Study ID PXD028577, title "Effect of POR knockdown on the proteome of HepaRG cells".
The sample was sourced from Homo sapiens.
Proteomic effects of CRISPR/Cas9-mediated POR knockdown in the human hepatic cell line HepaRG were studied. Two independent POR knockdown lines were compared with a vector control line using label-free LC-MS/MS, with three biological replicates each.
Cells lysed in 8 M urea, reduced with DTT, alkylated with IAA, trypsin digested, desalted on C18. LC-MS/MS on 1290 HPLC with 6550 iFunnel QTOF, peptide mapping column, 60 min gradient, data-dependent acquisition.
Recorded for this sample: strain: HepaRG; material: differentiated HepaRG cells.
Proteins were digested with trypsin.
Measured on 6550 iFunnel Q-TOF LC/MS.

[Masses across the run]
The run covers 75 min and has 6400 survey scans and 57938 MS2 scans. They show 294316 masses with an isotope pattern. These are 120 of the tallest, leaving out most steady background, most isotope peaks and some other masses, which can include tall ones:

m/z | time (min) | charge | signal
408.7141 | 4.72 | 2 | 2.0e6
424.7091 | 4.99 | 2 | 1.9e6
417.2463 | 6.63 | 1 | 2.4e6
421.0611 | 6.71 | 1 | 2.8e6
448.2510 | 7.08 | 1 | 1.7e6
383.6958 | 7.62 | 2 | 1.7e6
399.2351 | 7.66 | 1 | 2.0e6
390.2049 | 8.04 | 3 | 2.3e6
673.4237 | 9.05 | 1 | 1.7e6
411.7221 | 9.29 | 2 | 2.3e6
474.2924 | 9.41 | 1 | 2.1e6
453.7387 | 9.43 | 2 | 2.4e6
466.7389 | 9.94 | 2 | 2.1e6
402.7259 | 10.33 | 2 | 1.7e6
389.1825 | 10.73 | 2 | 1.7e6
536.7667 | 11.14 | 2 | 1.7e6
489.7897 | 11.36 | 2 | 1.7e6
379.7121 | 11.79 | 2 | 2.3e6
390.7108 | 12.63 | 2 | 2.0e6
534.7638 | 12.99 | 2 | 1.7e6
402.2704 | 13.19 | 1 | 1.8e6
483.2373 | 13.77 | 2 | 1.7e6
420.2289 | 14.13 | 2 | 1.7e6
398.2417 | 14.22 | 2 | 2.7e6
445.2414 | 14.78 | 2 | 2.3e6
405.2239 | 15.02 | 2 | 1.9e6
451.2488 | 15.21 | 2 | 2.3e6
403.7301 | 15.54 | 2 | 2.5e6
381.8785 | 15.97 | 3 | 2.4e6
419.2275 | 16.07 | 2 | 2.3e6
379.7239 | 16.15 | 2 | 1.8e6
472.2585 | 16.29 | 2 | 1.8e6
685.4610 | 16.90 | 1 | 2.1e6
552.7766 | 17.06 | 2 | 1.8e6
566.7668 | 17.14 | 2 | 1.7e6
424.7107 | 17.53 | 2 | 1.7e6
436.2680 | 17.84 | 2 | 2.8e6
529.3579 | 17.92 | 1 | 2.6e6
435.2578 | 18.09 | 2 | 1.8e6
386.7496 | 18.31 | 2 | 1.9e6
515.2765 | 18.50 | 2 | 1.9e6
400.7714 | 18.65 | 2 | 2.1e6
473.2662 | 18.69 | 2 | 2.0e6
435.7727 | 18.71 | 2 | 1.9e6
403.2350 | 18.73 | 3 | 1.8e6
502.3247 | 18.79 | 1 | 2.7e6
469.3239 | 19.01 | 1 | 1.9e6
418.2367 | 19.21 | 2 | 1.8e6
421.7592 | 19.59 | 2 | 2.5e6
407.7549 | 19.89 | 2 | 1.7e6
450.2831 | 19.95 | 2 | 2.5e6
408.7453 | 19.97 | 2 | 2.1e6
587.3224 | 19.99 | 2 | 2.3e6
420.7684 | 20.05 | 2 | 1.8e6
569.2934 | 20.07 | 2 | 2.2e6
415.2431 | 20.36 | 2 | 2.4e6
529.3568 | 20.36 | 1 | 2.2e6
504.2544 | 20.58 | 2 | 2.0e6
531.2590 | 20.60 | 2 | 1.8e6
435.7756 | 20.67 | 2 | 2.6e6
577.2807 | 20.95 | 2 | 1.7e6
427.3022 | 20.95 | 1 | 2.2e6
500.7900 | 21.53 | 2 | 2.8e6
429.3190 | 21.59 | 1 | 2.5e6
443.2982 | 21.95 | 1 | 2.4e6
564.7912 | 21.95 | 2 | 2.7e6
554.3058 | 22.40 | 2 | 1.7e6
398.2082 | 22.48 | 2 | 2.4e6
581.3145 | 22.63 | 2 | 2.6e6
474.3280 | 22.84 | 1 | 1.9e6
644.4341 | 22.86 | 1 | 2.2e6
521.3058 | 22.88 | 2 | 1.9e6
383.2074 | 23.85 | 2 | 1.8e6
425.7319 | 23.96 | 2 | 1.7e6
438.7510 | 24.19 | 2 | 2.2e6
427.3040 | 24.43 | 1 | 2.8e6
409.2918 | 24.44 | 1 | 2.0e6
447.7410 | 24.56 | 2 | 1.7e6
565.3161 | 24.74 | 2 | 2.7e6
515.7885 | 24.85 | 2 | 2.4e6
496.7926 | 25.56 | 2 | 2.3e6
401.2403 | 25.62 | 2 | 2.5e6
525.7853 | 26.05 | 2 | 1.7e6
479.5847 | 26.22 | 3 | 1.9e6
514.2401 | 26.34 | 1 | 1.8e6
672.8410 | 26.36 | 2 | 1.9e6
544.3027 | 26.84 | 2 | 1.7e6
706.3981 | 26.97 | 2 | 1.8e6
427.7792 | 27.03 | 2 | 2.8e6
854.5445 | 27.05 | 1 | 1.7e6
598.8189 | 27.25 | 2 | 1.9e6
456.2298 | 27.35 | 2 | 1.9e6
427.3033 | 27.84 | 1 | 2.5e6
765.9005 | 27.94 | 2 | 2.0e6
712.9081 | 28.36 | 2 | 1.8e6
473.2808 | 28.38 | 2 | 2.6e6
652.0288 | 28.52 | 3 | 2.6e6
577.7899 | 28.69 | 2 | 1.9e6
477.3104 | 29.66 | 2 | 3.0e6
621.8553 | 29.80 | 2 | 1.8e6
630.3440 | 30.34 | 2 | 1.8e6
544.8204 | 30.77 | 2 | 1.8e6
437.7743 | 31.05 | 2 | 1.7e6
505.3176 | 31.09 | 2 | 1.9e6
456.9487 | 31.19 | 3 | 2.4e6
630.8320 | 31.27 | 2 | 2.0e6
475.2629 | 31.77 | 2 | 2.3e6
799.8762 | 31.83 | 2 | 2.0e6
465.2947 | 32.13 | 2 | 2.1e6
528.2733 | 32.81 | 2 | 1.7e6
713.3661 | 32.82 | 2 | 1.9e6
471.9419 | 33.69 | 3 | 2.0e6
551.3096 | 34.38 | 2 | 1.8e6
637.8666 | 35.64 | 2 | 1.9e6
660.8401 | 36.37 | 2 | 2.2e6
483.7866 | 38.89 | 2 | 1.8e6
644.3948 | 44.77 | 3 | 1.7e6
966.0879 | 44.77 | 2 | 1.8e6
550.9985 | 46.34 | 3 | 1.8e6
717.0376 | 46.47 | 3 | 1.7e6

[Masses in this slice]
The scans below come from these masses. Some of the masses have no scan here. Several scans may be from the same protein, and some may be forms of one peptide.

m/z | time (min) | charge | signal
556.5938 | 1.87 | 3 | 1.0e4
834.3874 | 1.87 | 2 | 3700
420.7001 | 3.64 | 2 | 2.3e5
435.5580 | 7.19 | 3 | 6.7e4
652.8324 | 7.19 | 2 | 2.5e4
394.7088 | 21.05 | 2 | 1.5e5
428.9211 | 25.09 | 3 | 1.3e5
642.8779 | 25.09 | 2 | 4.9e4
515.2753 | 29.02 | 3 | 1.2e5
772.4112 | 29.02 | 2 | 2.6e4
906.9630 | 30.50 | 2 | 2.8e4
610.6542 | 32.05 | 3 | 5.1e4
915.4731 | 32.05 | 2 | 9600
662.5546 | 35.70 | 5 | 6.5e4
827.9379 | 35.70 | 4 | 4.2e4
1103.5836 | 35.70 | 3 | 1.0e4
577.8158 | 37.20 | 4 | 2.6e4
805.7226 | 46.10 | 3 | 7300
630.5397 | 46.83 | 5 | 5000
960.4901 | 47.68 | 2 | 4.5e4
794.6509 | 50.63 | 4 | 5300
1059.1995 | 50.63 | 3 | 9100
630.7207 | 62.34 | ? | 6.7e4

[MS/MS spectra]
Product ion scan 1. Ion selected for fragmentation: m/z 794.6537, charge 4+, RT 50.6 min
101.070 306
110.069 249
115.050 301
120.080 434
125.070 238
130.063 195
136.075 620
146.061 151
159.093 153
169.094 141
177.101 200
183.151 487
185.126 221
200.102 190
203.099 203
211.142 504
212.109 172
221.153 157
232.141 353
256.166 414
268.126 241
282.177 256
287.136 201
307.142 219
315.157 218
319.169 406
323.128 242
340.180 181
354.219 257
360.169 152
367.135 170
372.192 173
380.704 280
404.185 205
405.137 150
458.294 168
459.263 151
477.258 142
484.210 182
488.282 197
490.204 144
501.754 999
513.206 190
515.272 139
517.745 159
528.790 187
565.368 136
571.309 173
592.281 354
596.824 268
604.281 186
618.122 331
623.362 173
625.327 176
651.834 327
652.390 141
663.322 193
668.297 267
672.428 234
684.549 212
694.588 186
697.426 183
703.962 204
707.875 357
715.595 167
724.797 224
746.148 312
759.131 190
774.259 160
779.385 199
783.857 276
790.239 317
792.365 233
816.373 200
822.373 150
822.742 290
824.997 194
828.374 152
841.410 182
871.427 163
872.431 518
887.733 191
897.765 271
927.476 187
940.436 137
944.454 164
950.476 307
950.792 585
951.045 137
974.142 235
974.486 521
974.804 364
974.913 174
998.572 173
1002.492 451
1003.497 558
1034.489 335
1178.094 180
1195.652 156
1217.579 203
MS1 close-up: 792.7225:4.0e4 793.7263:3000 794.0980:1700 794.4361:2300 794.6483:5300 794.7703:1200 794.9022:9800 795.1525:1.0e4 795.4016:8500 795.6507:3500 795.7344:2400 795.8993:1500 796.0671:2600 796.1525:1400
What each peak is: y9(2+) = 501.75, immonium Y = 136.08, y9 13C = 1003.50, y17-H2O(2+) = 872.43, y9 = 1002.49, y3 = 319.17, b12(2+) = 707.88, y5 = 592.28, y2 = 232.14, b8 = 1034.49, immonium Q = 101.07, immonium H = 110.07, y7 = 792.37, y12 = 1217.58, y16-NH3(2+) = 816.37, y6 = 663.32, b6(2+) = 372.19, b7 = 871.43, b8(2+) = 517.75, immonium W = 159.09, PIGLIA internal = 565.37
Candidate: HLYDTLQYPIGLIASSWGGTPIEAWSSGR, probability 0.90

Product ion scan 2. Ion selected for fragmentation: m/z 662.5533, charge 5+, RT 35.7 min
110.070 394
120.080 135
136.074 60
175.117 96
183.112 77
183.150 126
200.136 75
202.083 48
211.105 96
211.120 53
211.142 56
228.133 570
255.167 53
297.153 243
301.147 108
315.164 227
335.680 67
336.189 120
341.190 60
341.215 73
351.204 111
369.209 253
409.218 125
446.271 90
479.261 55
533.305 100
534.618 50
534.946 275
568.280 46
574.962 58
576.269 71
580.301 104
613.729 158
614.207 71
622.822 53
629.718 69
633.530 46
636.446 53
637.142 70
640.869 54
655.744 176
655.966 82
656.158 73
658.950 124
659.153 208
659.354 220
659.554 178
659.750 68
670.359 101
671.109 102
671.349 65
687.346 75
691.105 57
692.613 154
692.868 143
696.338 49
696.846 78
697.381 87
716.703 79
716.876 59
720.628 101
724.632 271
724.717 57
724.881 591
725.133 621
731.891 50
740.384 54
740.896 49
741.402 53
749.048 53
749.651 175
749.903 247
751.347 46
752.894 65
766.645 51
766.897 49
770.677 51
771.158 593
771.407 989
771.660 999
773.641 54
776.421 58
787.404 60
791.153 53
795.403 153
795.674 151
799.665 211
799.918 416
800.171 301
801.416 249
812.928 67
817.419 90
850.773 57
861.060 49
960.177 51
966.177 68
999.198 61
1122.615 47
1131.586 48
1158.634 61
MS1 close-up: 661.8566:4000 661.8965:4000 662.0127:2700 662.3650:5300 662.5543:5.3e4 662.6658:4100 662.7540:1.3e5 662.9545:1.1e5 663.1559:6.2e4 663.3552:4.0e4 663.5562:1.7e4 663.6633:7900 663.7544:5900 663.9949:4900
What each peak is: b2 = 228.13, immonium H = 110.07, y15(2+) = 801.42, b3-H2O = 297.15, b3 = 315.16, precursor-NH3(5+) 13C = 659.35, precursor-NH3(5+) = 659.15, precursor-NH3(5+) 13C2 = 659.55, immonium F = 120.08, y7(2+) = 409.22, precursor-H2O(5+) = 658.95, NSV internal = 301.15, y16(3+) = 580.30, y6 = 670.36, y5 = 533.31, y1 = 175.12, b2-NH3 = 211.11, y7 = 817.42, y4 = 446.27, y13(2+) 13C = 696.85, a2 = 200.14, y13-H2O(2+) = 687.35, precursor-NH3(5+) 13C3 = 659.75, y6(2+) = 335.68, y14(2+) = 752.89, b12-NH3(2+) = 671.35, y12-H2O(2+) = 622.82, y15(3+) = 534.62, y13(2+) = 696.34
Candidate: LNSVQSSERPLFLVHPIEGSTTVFHSLASR, probability 0.90

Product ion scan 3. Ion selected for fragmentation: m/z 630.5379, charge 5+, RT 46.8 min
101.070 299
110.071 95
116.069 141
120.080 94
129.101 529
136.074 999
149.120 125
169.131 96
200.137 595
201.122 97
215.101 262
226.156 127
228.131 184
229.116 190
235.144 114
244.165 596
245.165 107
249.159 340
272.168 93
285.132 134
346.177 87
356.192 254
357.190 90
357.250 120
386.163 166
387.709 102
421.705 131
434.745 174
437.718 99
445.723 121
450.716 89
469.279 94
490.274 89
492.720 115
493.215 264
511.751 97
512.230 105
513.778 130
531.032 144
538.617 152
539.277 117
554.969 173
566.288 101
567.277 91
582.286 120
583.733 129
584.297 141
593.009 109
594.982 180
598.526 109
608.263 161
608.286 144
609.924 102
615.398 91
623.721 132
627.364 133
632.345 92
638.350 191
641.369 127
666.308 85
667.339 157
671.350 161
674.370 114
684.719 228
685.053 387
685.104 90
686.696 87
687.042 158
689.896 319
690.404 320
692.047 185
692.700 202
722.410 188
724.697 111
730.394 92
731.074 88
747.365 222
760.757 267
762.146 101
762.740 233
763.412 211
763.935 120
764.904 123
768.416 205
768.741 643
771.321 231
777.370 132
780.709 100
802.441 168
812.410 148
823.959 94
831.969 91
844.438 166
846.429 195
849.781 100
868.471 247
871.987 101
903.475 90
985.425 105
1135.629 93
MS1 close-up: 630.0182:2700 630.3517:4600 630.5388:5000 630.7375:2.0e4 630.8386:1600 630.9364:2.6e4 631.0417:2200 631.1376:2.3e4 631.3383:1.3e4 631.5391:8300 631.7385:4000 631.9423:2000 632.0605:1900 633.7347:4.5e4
What each peak is: y2 = 244.17, a2 = 200.14, y1-H2O = 129.10, immonium Q = 101.07, b3 = 356.19, b2 = 228.13, y2-H2O = 226.16, y3 = 357.25, b4 = 469.28
Candidate: INQLLQDTPVASPRSVKVWQDAC[+57.0215]SPLPK selected as M+1, probability 0.30; another sequence or form, probability 0.70

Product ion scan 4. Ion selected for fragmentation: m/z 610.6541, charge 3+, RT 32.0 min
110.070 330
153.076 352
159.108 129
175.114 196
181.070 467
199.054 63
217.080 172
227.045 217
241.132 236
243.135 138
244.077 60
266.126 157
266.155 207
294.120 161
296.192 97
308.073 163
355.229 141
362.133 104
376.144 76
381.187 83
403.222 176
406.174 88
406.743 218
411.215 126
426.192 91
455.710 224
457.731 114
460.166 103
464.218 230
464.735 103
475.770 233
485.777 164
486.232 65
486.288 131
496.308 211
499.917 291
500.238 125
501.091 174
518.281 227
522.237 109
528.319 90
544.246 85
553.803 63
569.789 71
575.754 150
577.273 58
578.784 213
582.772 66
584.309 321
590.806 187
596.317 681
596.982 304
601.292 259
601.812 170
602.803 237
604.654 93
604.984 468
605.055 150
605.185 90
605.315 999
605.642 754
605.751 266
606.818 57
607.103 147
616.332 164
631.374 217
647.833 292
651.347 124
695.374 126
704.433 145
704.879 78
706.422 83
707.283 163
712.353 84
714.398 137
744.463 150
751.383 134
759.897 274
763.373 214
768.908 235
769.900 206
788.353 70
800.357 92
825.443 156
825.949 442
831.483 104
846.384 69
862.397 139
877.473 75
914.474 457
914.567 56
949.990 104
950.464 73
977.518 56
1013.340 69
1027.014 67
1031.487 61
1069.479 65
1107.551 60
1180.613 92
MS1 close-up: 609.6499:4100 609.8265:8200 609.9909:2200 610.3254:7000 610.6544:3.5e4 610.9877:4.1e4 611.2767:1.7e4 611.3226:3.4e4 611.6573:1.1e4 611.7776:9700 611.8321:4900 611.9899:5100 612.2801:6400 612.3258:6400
What each peak is: precursor-NH3(3+) 13C = 605.32, precursor-NH3(3+) = 604.98, b1 = 181.07, a1 = 153.08, immonium H = 110.07, y11(2+) = 647.83, y13-H2O(2+) = 759.90, y13(2+) = 768.91, y8-H2O(2+) = 475.77, b4-H2O = 518.28, y5 = 631.37, b13-NH3(2+) = 763.37, a2 = 266.16, y1 = 175.11, y10(2+) = 590.81, y14(2+) = 825.44, y6 = 744.46, b7 = 862.40, y12-H2O(2+) = 695.37, b8(2+) = 500.24, y7 = 831.48, precursor-H2O(3+) = 604.65, y10 = 1180.61, b12-H2O(2+) = 712.35, b9-NH3 = 1069.48
Candidate: [+43.0058]-HLEINPDHSIIETLR, probability 0.90

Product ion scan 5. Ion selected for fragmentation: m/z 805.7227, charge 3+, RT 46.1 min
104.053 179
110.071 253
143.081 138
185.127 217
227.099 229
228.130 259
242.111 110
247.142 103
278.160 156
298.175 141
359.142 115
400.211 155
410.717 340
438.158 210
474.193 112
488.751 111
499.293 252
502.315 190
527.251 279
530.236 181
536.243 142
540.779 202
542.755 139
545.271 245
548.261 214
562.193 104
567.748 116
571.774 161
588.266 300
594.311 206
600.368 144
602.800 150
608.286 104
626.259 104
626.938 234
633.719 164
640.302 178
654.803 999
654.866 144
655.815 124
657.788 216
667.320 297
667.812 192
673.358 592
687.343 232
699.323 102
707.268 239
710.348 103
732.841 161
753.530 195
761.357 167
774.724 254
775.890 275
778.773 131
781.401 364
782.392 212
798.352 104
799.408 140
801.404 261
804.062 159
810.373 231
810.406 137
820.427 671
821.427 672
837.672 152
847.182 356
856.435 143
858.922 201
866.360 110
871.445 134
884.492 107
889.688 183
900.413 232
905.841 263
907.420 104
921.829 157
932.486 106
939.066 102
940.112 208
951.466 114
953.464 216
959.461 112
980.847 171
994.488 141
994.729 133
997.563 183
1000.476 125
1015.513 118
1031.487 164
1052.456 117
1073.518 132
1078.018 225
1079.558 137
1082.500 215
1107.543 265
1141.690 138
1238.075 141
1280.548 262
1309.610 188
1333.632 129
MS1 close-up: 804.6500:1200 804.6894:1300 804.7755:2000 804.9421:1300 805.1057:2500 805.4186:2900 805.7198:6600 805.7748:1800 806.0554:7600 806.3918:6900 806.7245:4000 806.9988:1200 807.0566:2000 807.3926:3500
What each peak is: y11(2+) = 654.80, y7 13C = 821.43, y7 = 820.43, y6 = 673.36, y7(2+) = 410.72, b12(2+) = 667.32, b10 = 1107.54, immonium H = 110.07, b10-H2O(2+) = 545.27, b16(2+) = 900.41, b7 = 810.37, b2 = 185.13, y9 = 1082.50, immonium M = 104.05, b13(2+) = 732.84, b11(2+) = 602.80, PSL internal = 298.18, b12 = 1333.63, y8 = 951.47, b8 = 907.42
Candidate: LADELHMPSLPEMMFGDNVLR, probability 0.99

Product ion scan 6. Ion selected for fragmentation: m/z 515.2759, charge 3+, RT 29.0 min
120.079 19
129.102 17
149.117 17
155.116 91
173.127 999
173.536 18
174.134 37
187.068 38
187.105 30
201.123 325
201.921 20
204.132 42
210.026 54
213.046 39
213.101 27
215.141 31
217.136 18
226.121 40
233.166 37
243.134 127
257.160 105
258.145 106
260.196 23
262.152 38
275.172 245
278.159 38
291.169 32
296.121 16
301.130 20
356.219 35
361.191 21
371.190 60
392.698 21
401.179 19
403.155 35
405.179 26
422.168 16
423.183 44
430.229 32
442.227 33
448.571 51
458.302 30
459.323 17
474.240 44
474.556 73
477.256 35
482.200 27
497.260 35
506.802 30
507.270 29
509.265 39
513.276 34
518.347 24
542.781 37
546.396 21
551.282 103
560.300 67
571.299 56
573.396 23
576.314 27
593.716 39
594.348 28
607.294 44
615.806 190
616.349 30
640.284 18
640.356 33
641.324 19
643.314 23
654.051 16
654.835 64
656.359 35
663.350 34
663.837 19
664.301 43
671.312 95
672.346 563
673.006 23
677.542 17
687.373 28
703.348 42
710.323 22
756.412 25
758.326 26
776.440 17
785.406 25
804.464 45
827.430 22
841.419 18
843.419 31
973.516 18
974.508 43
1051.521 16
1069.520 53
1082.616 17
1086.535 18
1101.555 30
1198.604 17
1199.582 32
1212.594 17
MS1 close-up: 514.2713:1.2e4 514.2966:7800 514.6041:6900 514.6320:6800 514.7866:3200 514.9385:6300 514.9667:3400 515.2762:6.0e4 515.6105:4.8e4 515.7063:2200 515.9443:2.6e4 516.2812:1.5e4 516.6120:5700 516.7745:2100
What each peak is: a2 = 173.13, y11(2+) = 672.35, b2 = 201.12, y2 = 275.17, y10(2+) = 615.81, y4-H2O(2+) = 243.13, y2-NH3 = 258.15, y2-H2O = 257.16, y9(2+) = 551.28, y5 = 560.30, LEQ internal = 371.19, b5 = 571.30, y10-NH3(2+) = 607.29, precursor-H2O(3+) = 509.27, y9-NH3(2+) = 542.78, y6-NH3 = 656.36, y11-H2O(2+) = 663.35, y9 = 1101.56, YH internal = 301.13, y11-NH3(2+) = 663.84, y8 = 973.52, y1-H2O = 129.10, y10-H2O = 1212.59
Candidate: SLLEQYHLGLDQK, probability 0.99

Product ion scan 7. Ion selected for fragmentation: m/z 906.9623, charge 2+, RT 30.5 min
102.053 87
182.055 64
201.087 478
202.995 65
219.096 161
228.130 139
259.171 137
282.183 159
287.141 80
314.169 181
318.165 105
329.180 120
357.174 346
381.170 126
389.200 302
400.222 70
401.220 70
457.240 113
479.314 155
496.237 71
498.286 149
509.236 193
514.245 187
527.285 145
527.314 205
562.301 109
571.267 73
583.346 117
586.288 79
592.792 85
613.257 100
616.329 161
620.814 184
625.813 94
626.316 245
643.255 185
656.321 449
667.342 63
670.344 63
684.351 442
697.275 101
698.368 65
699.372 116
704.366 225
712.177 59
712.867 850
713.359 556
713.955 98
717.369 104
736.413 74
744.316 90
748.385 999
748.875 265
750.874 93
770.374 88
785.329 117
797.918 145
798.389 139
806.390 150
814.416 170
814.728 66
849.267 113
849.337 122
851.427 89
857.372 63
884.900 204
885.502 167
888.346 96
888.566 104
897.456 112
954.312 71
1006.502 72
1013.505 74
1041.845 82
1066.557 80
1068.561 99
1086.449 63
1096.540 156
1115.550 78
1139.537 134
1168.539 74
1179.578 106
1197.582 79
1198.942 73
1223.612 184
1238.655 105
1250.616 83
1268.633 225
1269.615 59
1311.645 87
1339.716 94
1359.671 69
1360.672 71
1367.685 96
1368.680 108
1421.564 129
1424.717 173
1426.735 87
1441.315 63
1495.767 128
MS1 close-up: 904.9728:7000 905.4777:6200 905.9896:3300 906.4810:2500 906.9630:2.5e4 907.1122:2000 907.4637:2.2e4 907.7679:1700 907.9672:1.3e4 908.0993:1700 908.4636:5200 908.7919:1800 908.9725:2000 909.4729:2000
What each peak is: y2-H2O = 201.09, GAVE internal = 357.17, y4 = 389.20, b13 = 1268.63, PITSD internal = 514.25, b15 = 1424.72, y2 = 219.10, y7 = 616.33, b3 = 282.18, b11 = 1096.54, y6-H2O = 527.29, AVG internal = 228.13, b16 = 1495.77, TAVG internal = 329.18, b6 = 583.35, y8-H2O = 699.37, b14 13C = 1368.68, b12-H2O = 1179.58, y3 = 318.17, y8 = 717.37, b14 = 1367.69, immonium E = 102.05, b13-H2O = 1250.62, b12 = 1197.58, y12 = 1115.55, PTEATA internal = 571.27, b7 = 698.37
Candidate: LAPITSDPTEATAVGAVEA, probability 0.99

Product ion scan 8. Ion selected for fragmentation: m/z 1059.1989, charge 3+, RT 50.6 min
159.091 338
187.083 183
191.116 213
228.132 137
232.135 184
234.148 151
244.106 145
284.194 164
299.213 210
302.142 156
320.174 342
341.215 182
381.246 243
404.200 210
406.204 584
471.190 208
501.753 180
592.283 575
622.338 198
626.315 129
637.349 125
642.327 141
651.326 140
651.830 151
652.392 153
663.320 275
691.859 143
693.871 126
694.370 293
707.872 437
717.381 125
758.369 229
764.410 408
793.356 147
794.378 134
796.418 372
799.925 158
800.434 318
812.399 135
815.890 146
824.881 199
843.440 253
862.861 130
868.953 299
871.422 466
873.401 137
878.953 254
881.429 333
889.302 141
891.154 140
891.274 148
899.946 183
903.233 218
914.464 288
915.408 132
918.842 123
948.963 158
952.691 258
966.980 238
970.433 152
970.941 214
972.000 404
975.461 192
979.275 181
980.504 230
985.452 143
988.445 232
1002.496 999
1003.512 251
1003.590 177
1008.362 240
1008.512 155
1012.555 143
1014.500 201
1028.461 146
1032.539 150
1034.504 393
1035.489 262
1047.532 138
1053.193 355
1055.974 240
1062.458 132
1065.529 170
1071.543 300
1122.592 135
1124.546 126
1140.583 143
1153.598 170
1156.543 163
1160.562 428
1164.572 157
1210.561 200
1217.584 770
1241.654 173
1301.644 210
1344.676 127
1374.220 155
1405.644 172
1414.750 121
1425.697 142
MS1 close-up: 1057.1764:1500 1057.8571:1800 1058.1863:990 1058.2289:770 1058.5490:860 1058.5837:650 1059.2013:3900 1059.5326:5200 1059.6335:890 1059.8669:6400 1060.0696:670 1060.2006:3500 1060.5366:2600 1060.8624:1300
The same neutral mass as scan 1, in a different charge state and at about the same time. Recurring here: scan 1's b8, b12(2+), y2, y5, y6, y9, y9(2+) and y12.
What each peak is: y9 = 1002.50, y12 = 1217.58, y4 = 406.20, y5 = 592.28, b7 = 871.42, b12(2+) = 707.87, y11 = 1160.56, b13(2+) = 764.41, b8 = 1034.50, precursor-H2O(3+) = 1053.19, immonium W = 159.09, y17(2+) = 881.43, y21(2+) = 1071.54, y6 = 663.32, b15(2+) = 843.44, PIGL internal = 381.25, b11 = 1301.64, y20-NH3(2+) = 1014.50, y16(2+) = 824.88, y2 = 232.14, y9(2+) = 501.75, IGL internal = 284.19, b14(2+) = 799.93, y3-NH3 = 302.14, b18(2+) = 1008.51, b11(2+) 13C = 651.83, y16-H2O(2+) = 815.89, y9-NH3 = 985.45, b11-H2O(2+) = 642.33, b11(2+) = 651.33, b12 = 1414.75
Candidate: HLYDTLQYPIGLIASSWGGTPIEAWSSGR, probability 0.90

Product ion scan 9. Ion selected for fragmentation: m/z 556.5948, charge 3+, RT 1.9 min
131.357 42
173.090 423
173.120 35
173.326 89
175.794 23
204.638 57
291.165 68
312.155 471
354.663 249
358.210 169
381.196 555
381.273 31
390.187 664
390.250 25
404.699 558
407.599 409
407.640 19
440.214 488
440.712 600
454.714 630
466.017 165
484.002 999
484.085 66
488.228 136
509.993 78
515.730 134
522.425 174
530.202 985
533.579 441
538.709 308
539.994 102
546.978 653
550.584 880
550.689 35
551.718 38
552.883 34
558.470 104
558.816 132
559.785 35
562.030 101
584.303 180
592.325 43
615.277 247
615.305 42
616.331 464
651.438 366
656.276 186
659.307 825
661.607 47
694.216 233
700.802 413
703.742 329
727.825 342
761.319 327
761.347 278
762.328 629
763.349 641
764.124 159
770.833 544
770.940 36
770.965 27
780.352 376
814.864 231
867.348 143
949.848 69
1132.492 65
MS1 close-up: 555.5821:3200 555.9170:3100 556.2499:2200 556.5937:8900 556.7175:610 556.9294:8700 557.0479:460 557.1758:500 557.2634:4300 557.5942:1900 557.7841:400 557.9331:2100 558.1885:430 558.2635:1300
What each peak is: precursor-H2O(3+) = 550.58, y11(2+) = 659.31, b8(2+) = 390.19, y13(2+) = 763.35, y12(2+) = 727.83, y6 = 761.35, b7(2+) = 354.66, y5-NH3 = 584.30, y3 = 358.21, b5 = 488.23
Candidate: AAAHHYGAQC[+57.0215]DKPNK, probability 0.99

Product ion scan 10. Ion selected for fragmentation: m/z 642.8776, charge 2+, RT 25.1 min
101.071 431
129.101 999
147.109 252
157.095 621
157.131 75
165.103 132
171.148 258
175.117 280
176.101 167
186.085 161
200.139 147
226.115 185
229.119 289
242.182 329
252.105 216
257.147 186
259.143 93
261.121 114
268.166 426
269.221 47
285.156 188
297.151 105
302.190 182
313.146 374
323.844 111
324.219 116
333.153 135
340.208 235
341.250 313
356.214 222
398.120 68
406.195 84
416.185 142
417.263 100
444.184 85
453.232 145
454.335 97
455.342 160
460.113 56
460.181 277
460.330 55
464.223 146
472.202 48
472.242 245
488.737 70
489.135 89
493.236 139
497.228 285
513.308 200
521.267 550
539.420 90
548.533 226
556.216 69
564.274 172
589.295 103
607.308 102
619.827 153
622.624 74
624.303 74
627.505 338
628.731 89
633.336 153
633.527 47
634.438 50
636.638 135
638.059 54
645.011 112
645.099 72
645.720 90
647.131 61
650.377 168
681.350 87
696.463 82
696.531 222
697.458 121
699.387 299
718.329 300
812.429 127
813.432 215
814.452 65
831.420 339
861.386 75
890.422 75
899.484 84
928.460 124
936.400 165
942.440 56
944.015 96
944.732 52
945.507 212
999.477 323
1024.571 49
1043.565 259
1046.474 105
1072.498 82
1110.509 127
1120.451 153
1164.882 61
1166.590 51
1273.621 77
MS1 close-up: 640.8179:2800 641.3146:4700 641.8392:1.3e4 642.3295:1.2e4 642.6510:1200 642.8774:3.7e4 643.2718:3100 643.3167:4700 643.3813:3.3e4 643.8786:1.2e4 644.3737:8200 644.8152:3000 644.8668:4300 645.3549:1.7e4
What each peak is: y7 = 831.42, b2 = 242.18, b3 = 341.25, y6 = 718.33, y1 = 175.12, y9 = 1043.57, b3-NH3 = 324.22, y5 = 589.30, b4 = 454.34, b6 = 696.46
Candidate: KLVIIEGDLER, probability 0.90

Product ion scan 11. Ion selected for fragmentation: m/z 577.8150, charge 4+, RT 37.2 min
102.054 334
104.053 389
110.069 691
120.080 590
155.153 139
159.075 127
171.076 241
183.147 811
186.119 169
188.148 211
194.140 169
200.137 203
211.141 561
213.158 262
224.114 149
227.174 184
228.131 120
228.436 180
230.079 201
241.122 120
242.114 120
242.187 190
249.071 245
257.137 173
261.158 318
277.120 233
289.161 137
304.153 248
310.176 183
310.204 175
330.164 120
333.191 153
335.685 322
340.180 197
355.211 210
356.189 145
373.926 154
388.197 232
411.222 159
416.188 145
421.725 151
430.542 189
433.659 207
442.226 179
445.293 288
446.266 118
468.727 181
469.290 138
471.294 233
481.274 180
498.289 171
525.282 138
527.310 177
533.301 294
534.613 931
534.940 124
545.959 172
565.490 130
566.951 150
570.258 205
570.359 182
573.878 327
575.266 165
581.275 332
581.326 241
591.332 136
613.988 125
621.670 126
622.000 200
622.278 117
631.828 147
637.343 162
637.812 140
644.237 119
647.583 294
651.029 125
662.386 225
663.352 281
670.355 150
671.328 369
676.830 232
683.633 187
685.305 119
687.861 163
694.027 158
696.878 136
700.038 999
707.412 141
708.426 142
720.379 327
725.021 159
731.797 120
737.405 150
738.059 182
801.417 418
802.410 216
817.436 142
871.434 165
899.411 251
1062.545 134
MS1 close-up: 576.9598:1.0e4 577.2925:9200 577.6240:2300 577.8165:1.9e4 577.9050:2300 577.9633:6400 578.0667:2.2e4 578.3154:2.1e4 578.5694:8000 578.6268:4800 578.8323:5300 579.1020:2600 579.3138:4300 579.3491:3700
Compared with scan 2, the neutral mass is about 1000.50 Da lighter. Recurring here: scan 2's y4, y5, y6, y6(2+), y7, y15(2+) and y15(3+).
What each peak is: y19(3+) = 700.04, y15(3+) = 534.61, a2 = 183.15, immonium H = 110.07, immonium F = 120.08, b2 = 211.14, y15(2+) = 801.42, immonium E = 102.05, y6(2+) = 335.69, y5 = 533.30, b4 = 471.29, b17(3+) 13C = 622.00, b5 = 570.36, b13-H2O(2+) = 687.86, b12-H2O(2+) = 637.34, y3 = 333.19, y6 = 670.36, b14-H2O(2+) = 737.41, y12(2+) = 631.83, y7 = 817.44, b6 = 707.41, y19(4+) = 525.28, b13(2+) = 696.88, b17(3+) = 621.67, y18(3+) = 651.03, y4 = 446.27
Candidate: PLFLVHPIEGSTTVFHSLASR, probability 0.99

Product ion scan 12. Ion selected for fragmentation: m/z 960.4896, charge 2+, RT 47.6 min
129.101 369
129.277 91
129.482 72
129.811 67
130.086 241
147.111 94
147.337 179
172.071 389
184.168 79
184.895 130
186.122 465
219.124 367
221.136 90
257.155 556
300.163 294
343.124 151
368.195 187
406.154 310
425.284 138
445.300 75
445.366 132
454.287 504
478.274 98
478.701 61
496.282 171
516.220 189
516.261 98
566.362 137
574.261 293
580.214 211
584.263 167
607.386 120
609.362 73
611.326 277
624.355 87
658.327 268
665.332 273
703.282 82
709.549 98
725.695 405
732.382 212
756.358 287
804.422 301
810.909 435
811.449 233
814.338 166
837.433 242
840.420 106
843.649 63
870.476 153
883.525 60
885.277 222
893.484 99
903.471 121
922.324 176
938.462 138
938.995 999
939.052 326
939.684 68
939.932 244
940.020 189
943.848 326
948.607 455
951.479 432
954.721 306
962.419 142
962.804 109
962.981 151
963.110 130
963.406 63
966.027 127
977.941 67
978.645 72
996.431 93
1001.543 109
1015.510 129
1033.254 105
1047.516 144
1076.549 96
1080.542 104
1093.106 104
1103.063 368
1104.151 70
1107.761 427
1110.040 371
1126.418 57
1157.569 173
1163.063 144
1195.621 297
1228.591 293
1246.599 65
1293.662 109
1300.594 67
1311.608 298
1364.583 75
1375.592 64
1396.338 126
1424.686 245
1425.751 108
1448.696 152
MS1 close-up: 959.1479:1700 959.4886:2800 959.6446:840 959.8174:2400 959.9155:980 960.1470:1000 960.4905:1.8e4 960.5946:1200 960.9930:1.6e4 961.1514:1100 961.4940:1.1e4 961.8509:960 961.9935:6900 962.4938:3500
What each peak is: y14(2+) = 810.91, precursor-H2O(2+) = 951.48, b2 = 172.07, y1-H2O = 129.10, y11 = 1311.61, b3 = 300.16, b14-H2O(2+) = 756.36, y12 = 1424.69, y1-NH3 = 130.09, b5 = 496.28, y16(2+) = 903.47, y9 = 1080.54, y4 = 478.27, y1 = 147.11, b6 = 609.36
Candidate: [+43.0058]-AGKPVIC[+57.0215]ATQMLESMIK, probability 0.65; AGK[+43.0058]PVIC[+57.0215]ATQMLESMIK, probability 0.20; another sequence or form, probability 0.15
Too few site-determining ions to place the modification firmly.

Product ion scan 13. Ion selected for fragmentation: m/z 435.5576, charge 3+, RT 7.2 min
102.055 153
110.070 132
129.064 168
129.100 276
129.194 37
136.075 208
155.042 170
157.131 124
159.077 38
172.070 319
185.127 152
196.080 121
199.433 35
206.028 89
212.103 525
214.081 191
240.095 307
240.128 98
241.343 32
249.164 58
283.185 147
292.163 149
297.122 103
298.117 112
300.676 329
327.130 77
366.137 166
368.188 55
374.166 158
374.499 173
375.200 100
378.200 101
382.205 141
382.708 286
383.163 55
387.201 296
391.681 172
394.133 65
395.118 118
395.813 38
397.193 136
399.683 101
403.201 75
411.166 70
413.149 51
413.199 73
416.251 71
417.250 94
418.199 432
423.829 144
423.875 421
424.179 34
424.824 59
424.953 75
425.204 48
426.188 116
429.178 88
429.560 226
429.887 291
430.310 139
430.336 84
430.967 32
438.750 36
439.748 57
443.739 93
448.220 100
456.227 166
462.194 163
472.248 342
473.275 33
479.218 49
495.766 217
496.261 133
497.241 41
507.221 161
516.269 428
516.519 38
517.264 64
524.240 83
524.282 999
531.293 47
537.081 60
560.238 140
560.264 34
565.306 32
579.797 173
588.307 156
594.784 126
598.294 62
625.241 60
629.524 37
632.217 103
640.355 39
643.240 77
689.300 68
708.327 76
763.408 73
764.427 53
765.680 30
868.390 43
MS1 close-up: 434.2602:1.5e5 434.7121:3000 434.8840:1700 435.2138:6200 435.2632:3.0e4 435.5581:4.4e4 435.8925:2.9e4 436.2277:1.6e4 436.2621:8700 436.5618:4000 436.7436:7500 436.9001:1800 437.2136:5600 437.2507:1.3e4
What each peak is: y9(2+) = 524.28, y4 = 472.25, y5(2+) = 300.68, b2-H2O = 240.10, precursor-NH3(3+) = 429.89, y1-H2O = 129.10, precursor-H2O(3+) = 429.56, y8(2+) = 495.77, immonium Y = 136.08, y10-NH3(2+) = 579.80, y10(2+) = 588.31, a1 = 102.06, y5-NH3(2+) = 292.16, y6(2+) = 382.21, b3-H2O = 297.12, y3 = 375.20, GNIY internal = 448.22, b4 = 429.18, b5-H2O = 524.24, y6 = 763.41, b4-H2O = 411.17, y7(2+) = 438.75
Candidate: EQGNIYKPNNK, probability 0.99

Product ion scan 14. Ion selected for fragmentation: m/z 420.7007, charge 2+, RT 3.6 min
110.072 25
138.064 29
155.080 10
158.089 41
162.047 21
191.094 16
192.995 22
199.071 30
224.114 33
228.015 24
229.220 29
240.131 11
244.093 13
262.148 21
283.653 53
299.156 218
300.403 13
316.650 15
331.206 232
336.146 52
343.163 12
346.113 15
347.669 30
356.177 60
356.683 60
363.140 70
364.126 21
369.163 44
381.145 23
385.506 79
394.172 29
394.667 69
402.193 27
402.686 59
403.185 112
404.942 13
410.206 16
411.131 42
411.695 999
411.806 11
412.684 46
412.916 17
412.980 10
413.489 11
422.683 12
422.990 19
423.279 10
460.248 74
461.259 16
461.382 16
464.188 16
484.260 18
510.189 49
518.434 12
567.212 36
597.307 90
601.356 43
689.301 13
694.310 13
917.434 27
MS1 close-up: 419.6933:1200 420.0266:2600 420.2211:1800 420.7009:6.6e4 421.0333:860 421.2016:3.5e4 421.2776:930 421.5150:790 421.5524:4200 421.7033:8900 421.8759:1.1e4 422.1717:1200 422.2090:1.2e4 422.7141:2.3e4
What each peak is: precursor-H2O(2+) = 411.70, y3 = 331.21, y5(2+) = 299.16, y5 = 597.31, y4 = 460.25, b3-H2O = 363.14, y6(2+) = 356.18, b4 = 510.19, y1-NH3 = 158.09, b5 = 567.21, y6-NH3(2+) = 347.67, immonium H = 110.07, b3 = 381.15, b3-NH3 = 364.13, b2 = 244.09
Candidate: ENHEGVR, probability 0.95

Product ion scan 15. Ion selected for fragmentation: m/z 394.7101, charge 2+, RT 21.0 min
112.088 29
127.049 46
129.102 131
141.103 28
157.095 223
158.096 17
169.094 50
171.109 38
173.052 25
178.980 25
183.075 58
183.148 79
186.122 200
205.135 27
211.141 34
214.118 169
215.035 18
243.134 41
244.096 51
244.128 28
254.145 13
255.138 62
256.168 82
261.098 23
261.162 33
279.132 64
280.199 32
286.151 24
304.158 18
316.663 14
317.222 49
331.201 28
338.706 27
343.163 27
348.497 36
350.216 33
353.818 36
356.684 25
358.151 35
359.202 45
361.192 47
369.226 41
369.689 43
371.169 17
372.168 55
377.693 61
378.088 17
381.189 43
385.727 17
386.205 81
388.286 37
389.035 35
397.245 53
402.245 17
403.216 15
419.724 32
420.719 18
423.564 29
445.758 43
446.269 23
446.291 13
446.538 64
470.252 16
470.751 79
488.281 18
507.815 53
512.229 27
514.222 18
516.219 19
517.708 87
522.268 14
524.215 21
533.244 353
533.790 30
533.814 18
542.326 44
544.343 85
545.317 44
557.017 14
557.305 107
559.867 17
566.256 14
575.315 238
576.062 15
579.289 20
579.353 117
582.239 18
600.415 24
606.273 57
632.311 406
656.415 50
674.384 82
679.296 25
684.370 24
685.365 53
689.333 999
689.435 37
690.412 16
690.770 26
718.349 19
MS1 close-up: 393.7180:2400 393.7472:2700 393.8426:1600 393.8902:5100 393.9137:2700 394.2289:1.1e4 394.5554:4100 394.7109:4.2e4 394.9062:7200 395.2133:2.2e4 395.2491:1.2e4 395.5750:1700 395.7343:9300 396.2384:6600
What each peak is: y6 = 689.33, y5 = 575.32, a2 = 186.12, b2 = 214.12, y1-H2O = 129.10, y5-H2O = 557.31, precursor-NH3(2+) = 386.21, y3 = 317.22, b3 = 343.16, y4 = 446.27
Candidate: VNEEVAK, probability 0.80; another sequence or form, probability 0.20

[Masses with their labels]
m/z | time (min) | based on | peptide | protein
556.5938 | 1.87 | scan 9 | AAAHHYGAQC[+57.0215]DKPNK | NDUFA8
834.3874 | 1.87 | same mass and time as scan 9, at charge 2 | AAAHHYGAQC[+57.0215]DKPNK | NDUFA8
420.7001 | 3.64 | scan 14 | ENHEGVR | PKM
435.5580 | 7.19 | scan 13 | EQGNIYKPNNK | CAV1
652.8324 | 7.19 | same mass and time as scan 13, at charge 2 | EQGNIYKPNNK | CAV1
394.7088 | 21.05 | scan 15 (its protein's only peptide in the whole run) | VNEEVAK (uncertain) | TRIM37, if the peptide is right (rests on one peptide)
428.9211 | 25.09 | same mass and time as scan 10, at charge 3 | KLVIIEGDLER | TPM3 (or a close relative)
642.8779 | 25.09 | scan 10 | KLVIIEGDLER | TPM3 (or a close relative)
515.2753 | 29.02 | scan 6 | SLLEQYHLGLDQK | GUSB
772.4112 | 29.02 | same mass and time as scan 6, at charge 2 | SLLEQYHLGLDQK | GUSB
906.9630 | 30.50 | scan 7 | LAPITSDPTEATAVGAVEA | PKM
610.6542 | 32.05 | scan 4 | [+43.0058]-HLEINPDHSIIETLR | HSP90AA1
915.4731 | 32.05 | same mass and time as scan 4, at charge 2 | [+43.0058]-HLEINPDHSIIETLR | HSP90AA1
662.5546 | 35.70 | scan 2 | LNSVQSSERPLFLVHPIEGSTTVFHSLASR | FASN
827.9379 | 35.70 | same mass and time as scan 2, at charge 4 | LNSVQSSERPLFLVHPIEGSTTVFHSLASR | FASN
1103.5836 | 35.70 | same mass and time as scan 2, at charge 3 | LNSVQSSERPLFLVHPIEGSTTVFHSLASR | FASN
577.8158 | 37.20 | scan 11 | PLFLVHPIEGSTTVFHSLASR | FASN
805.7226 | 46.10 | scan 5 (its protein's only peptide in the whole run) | LADELHMPSLPEMMFGDNVLR | TIPRL (rests on one peptide)
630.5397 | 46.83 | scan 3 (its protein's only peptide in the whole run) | INQLLQDTPVASPRSVKVWQDAC[+57.0215]SPLPK selected as M+1 (only a guess) | LAMA3, if the peptide is right (rests on one peptide)
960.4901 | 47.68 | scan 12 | [+43.0058]-AGKPVIC[+57.0215]ATQMLESMIK (site uncertain) | PKM
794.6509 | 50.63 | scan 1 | HLYDTLQYPIGLIASSWGGTPIEAWSSGR | SIAE
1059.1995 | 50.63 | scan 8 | HLYDTLQYPIGLIASSWGGTPIEAWSSGR | SIAE
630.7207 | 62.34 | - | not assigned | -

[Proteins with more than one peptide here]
- Scans 2 and 11: 2 peptides of Fatty acid synthase (FASN, P49327). These scans cover residues 2234-2263 of its 2511 residues.
- Scans 7, 12 and 14: 3 peptides of Pyruvate kinase PKM (PKM, P14618). These scans cover residues 272-278, 320-336 and 401-419 of its 531 residues.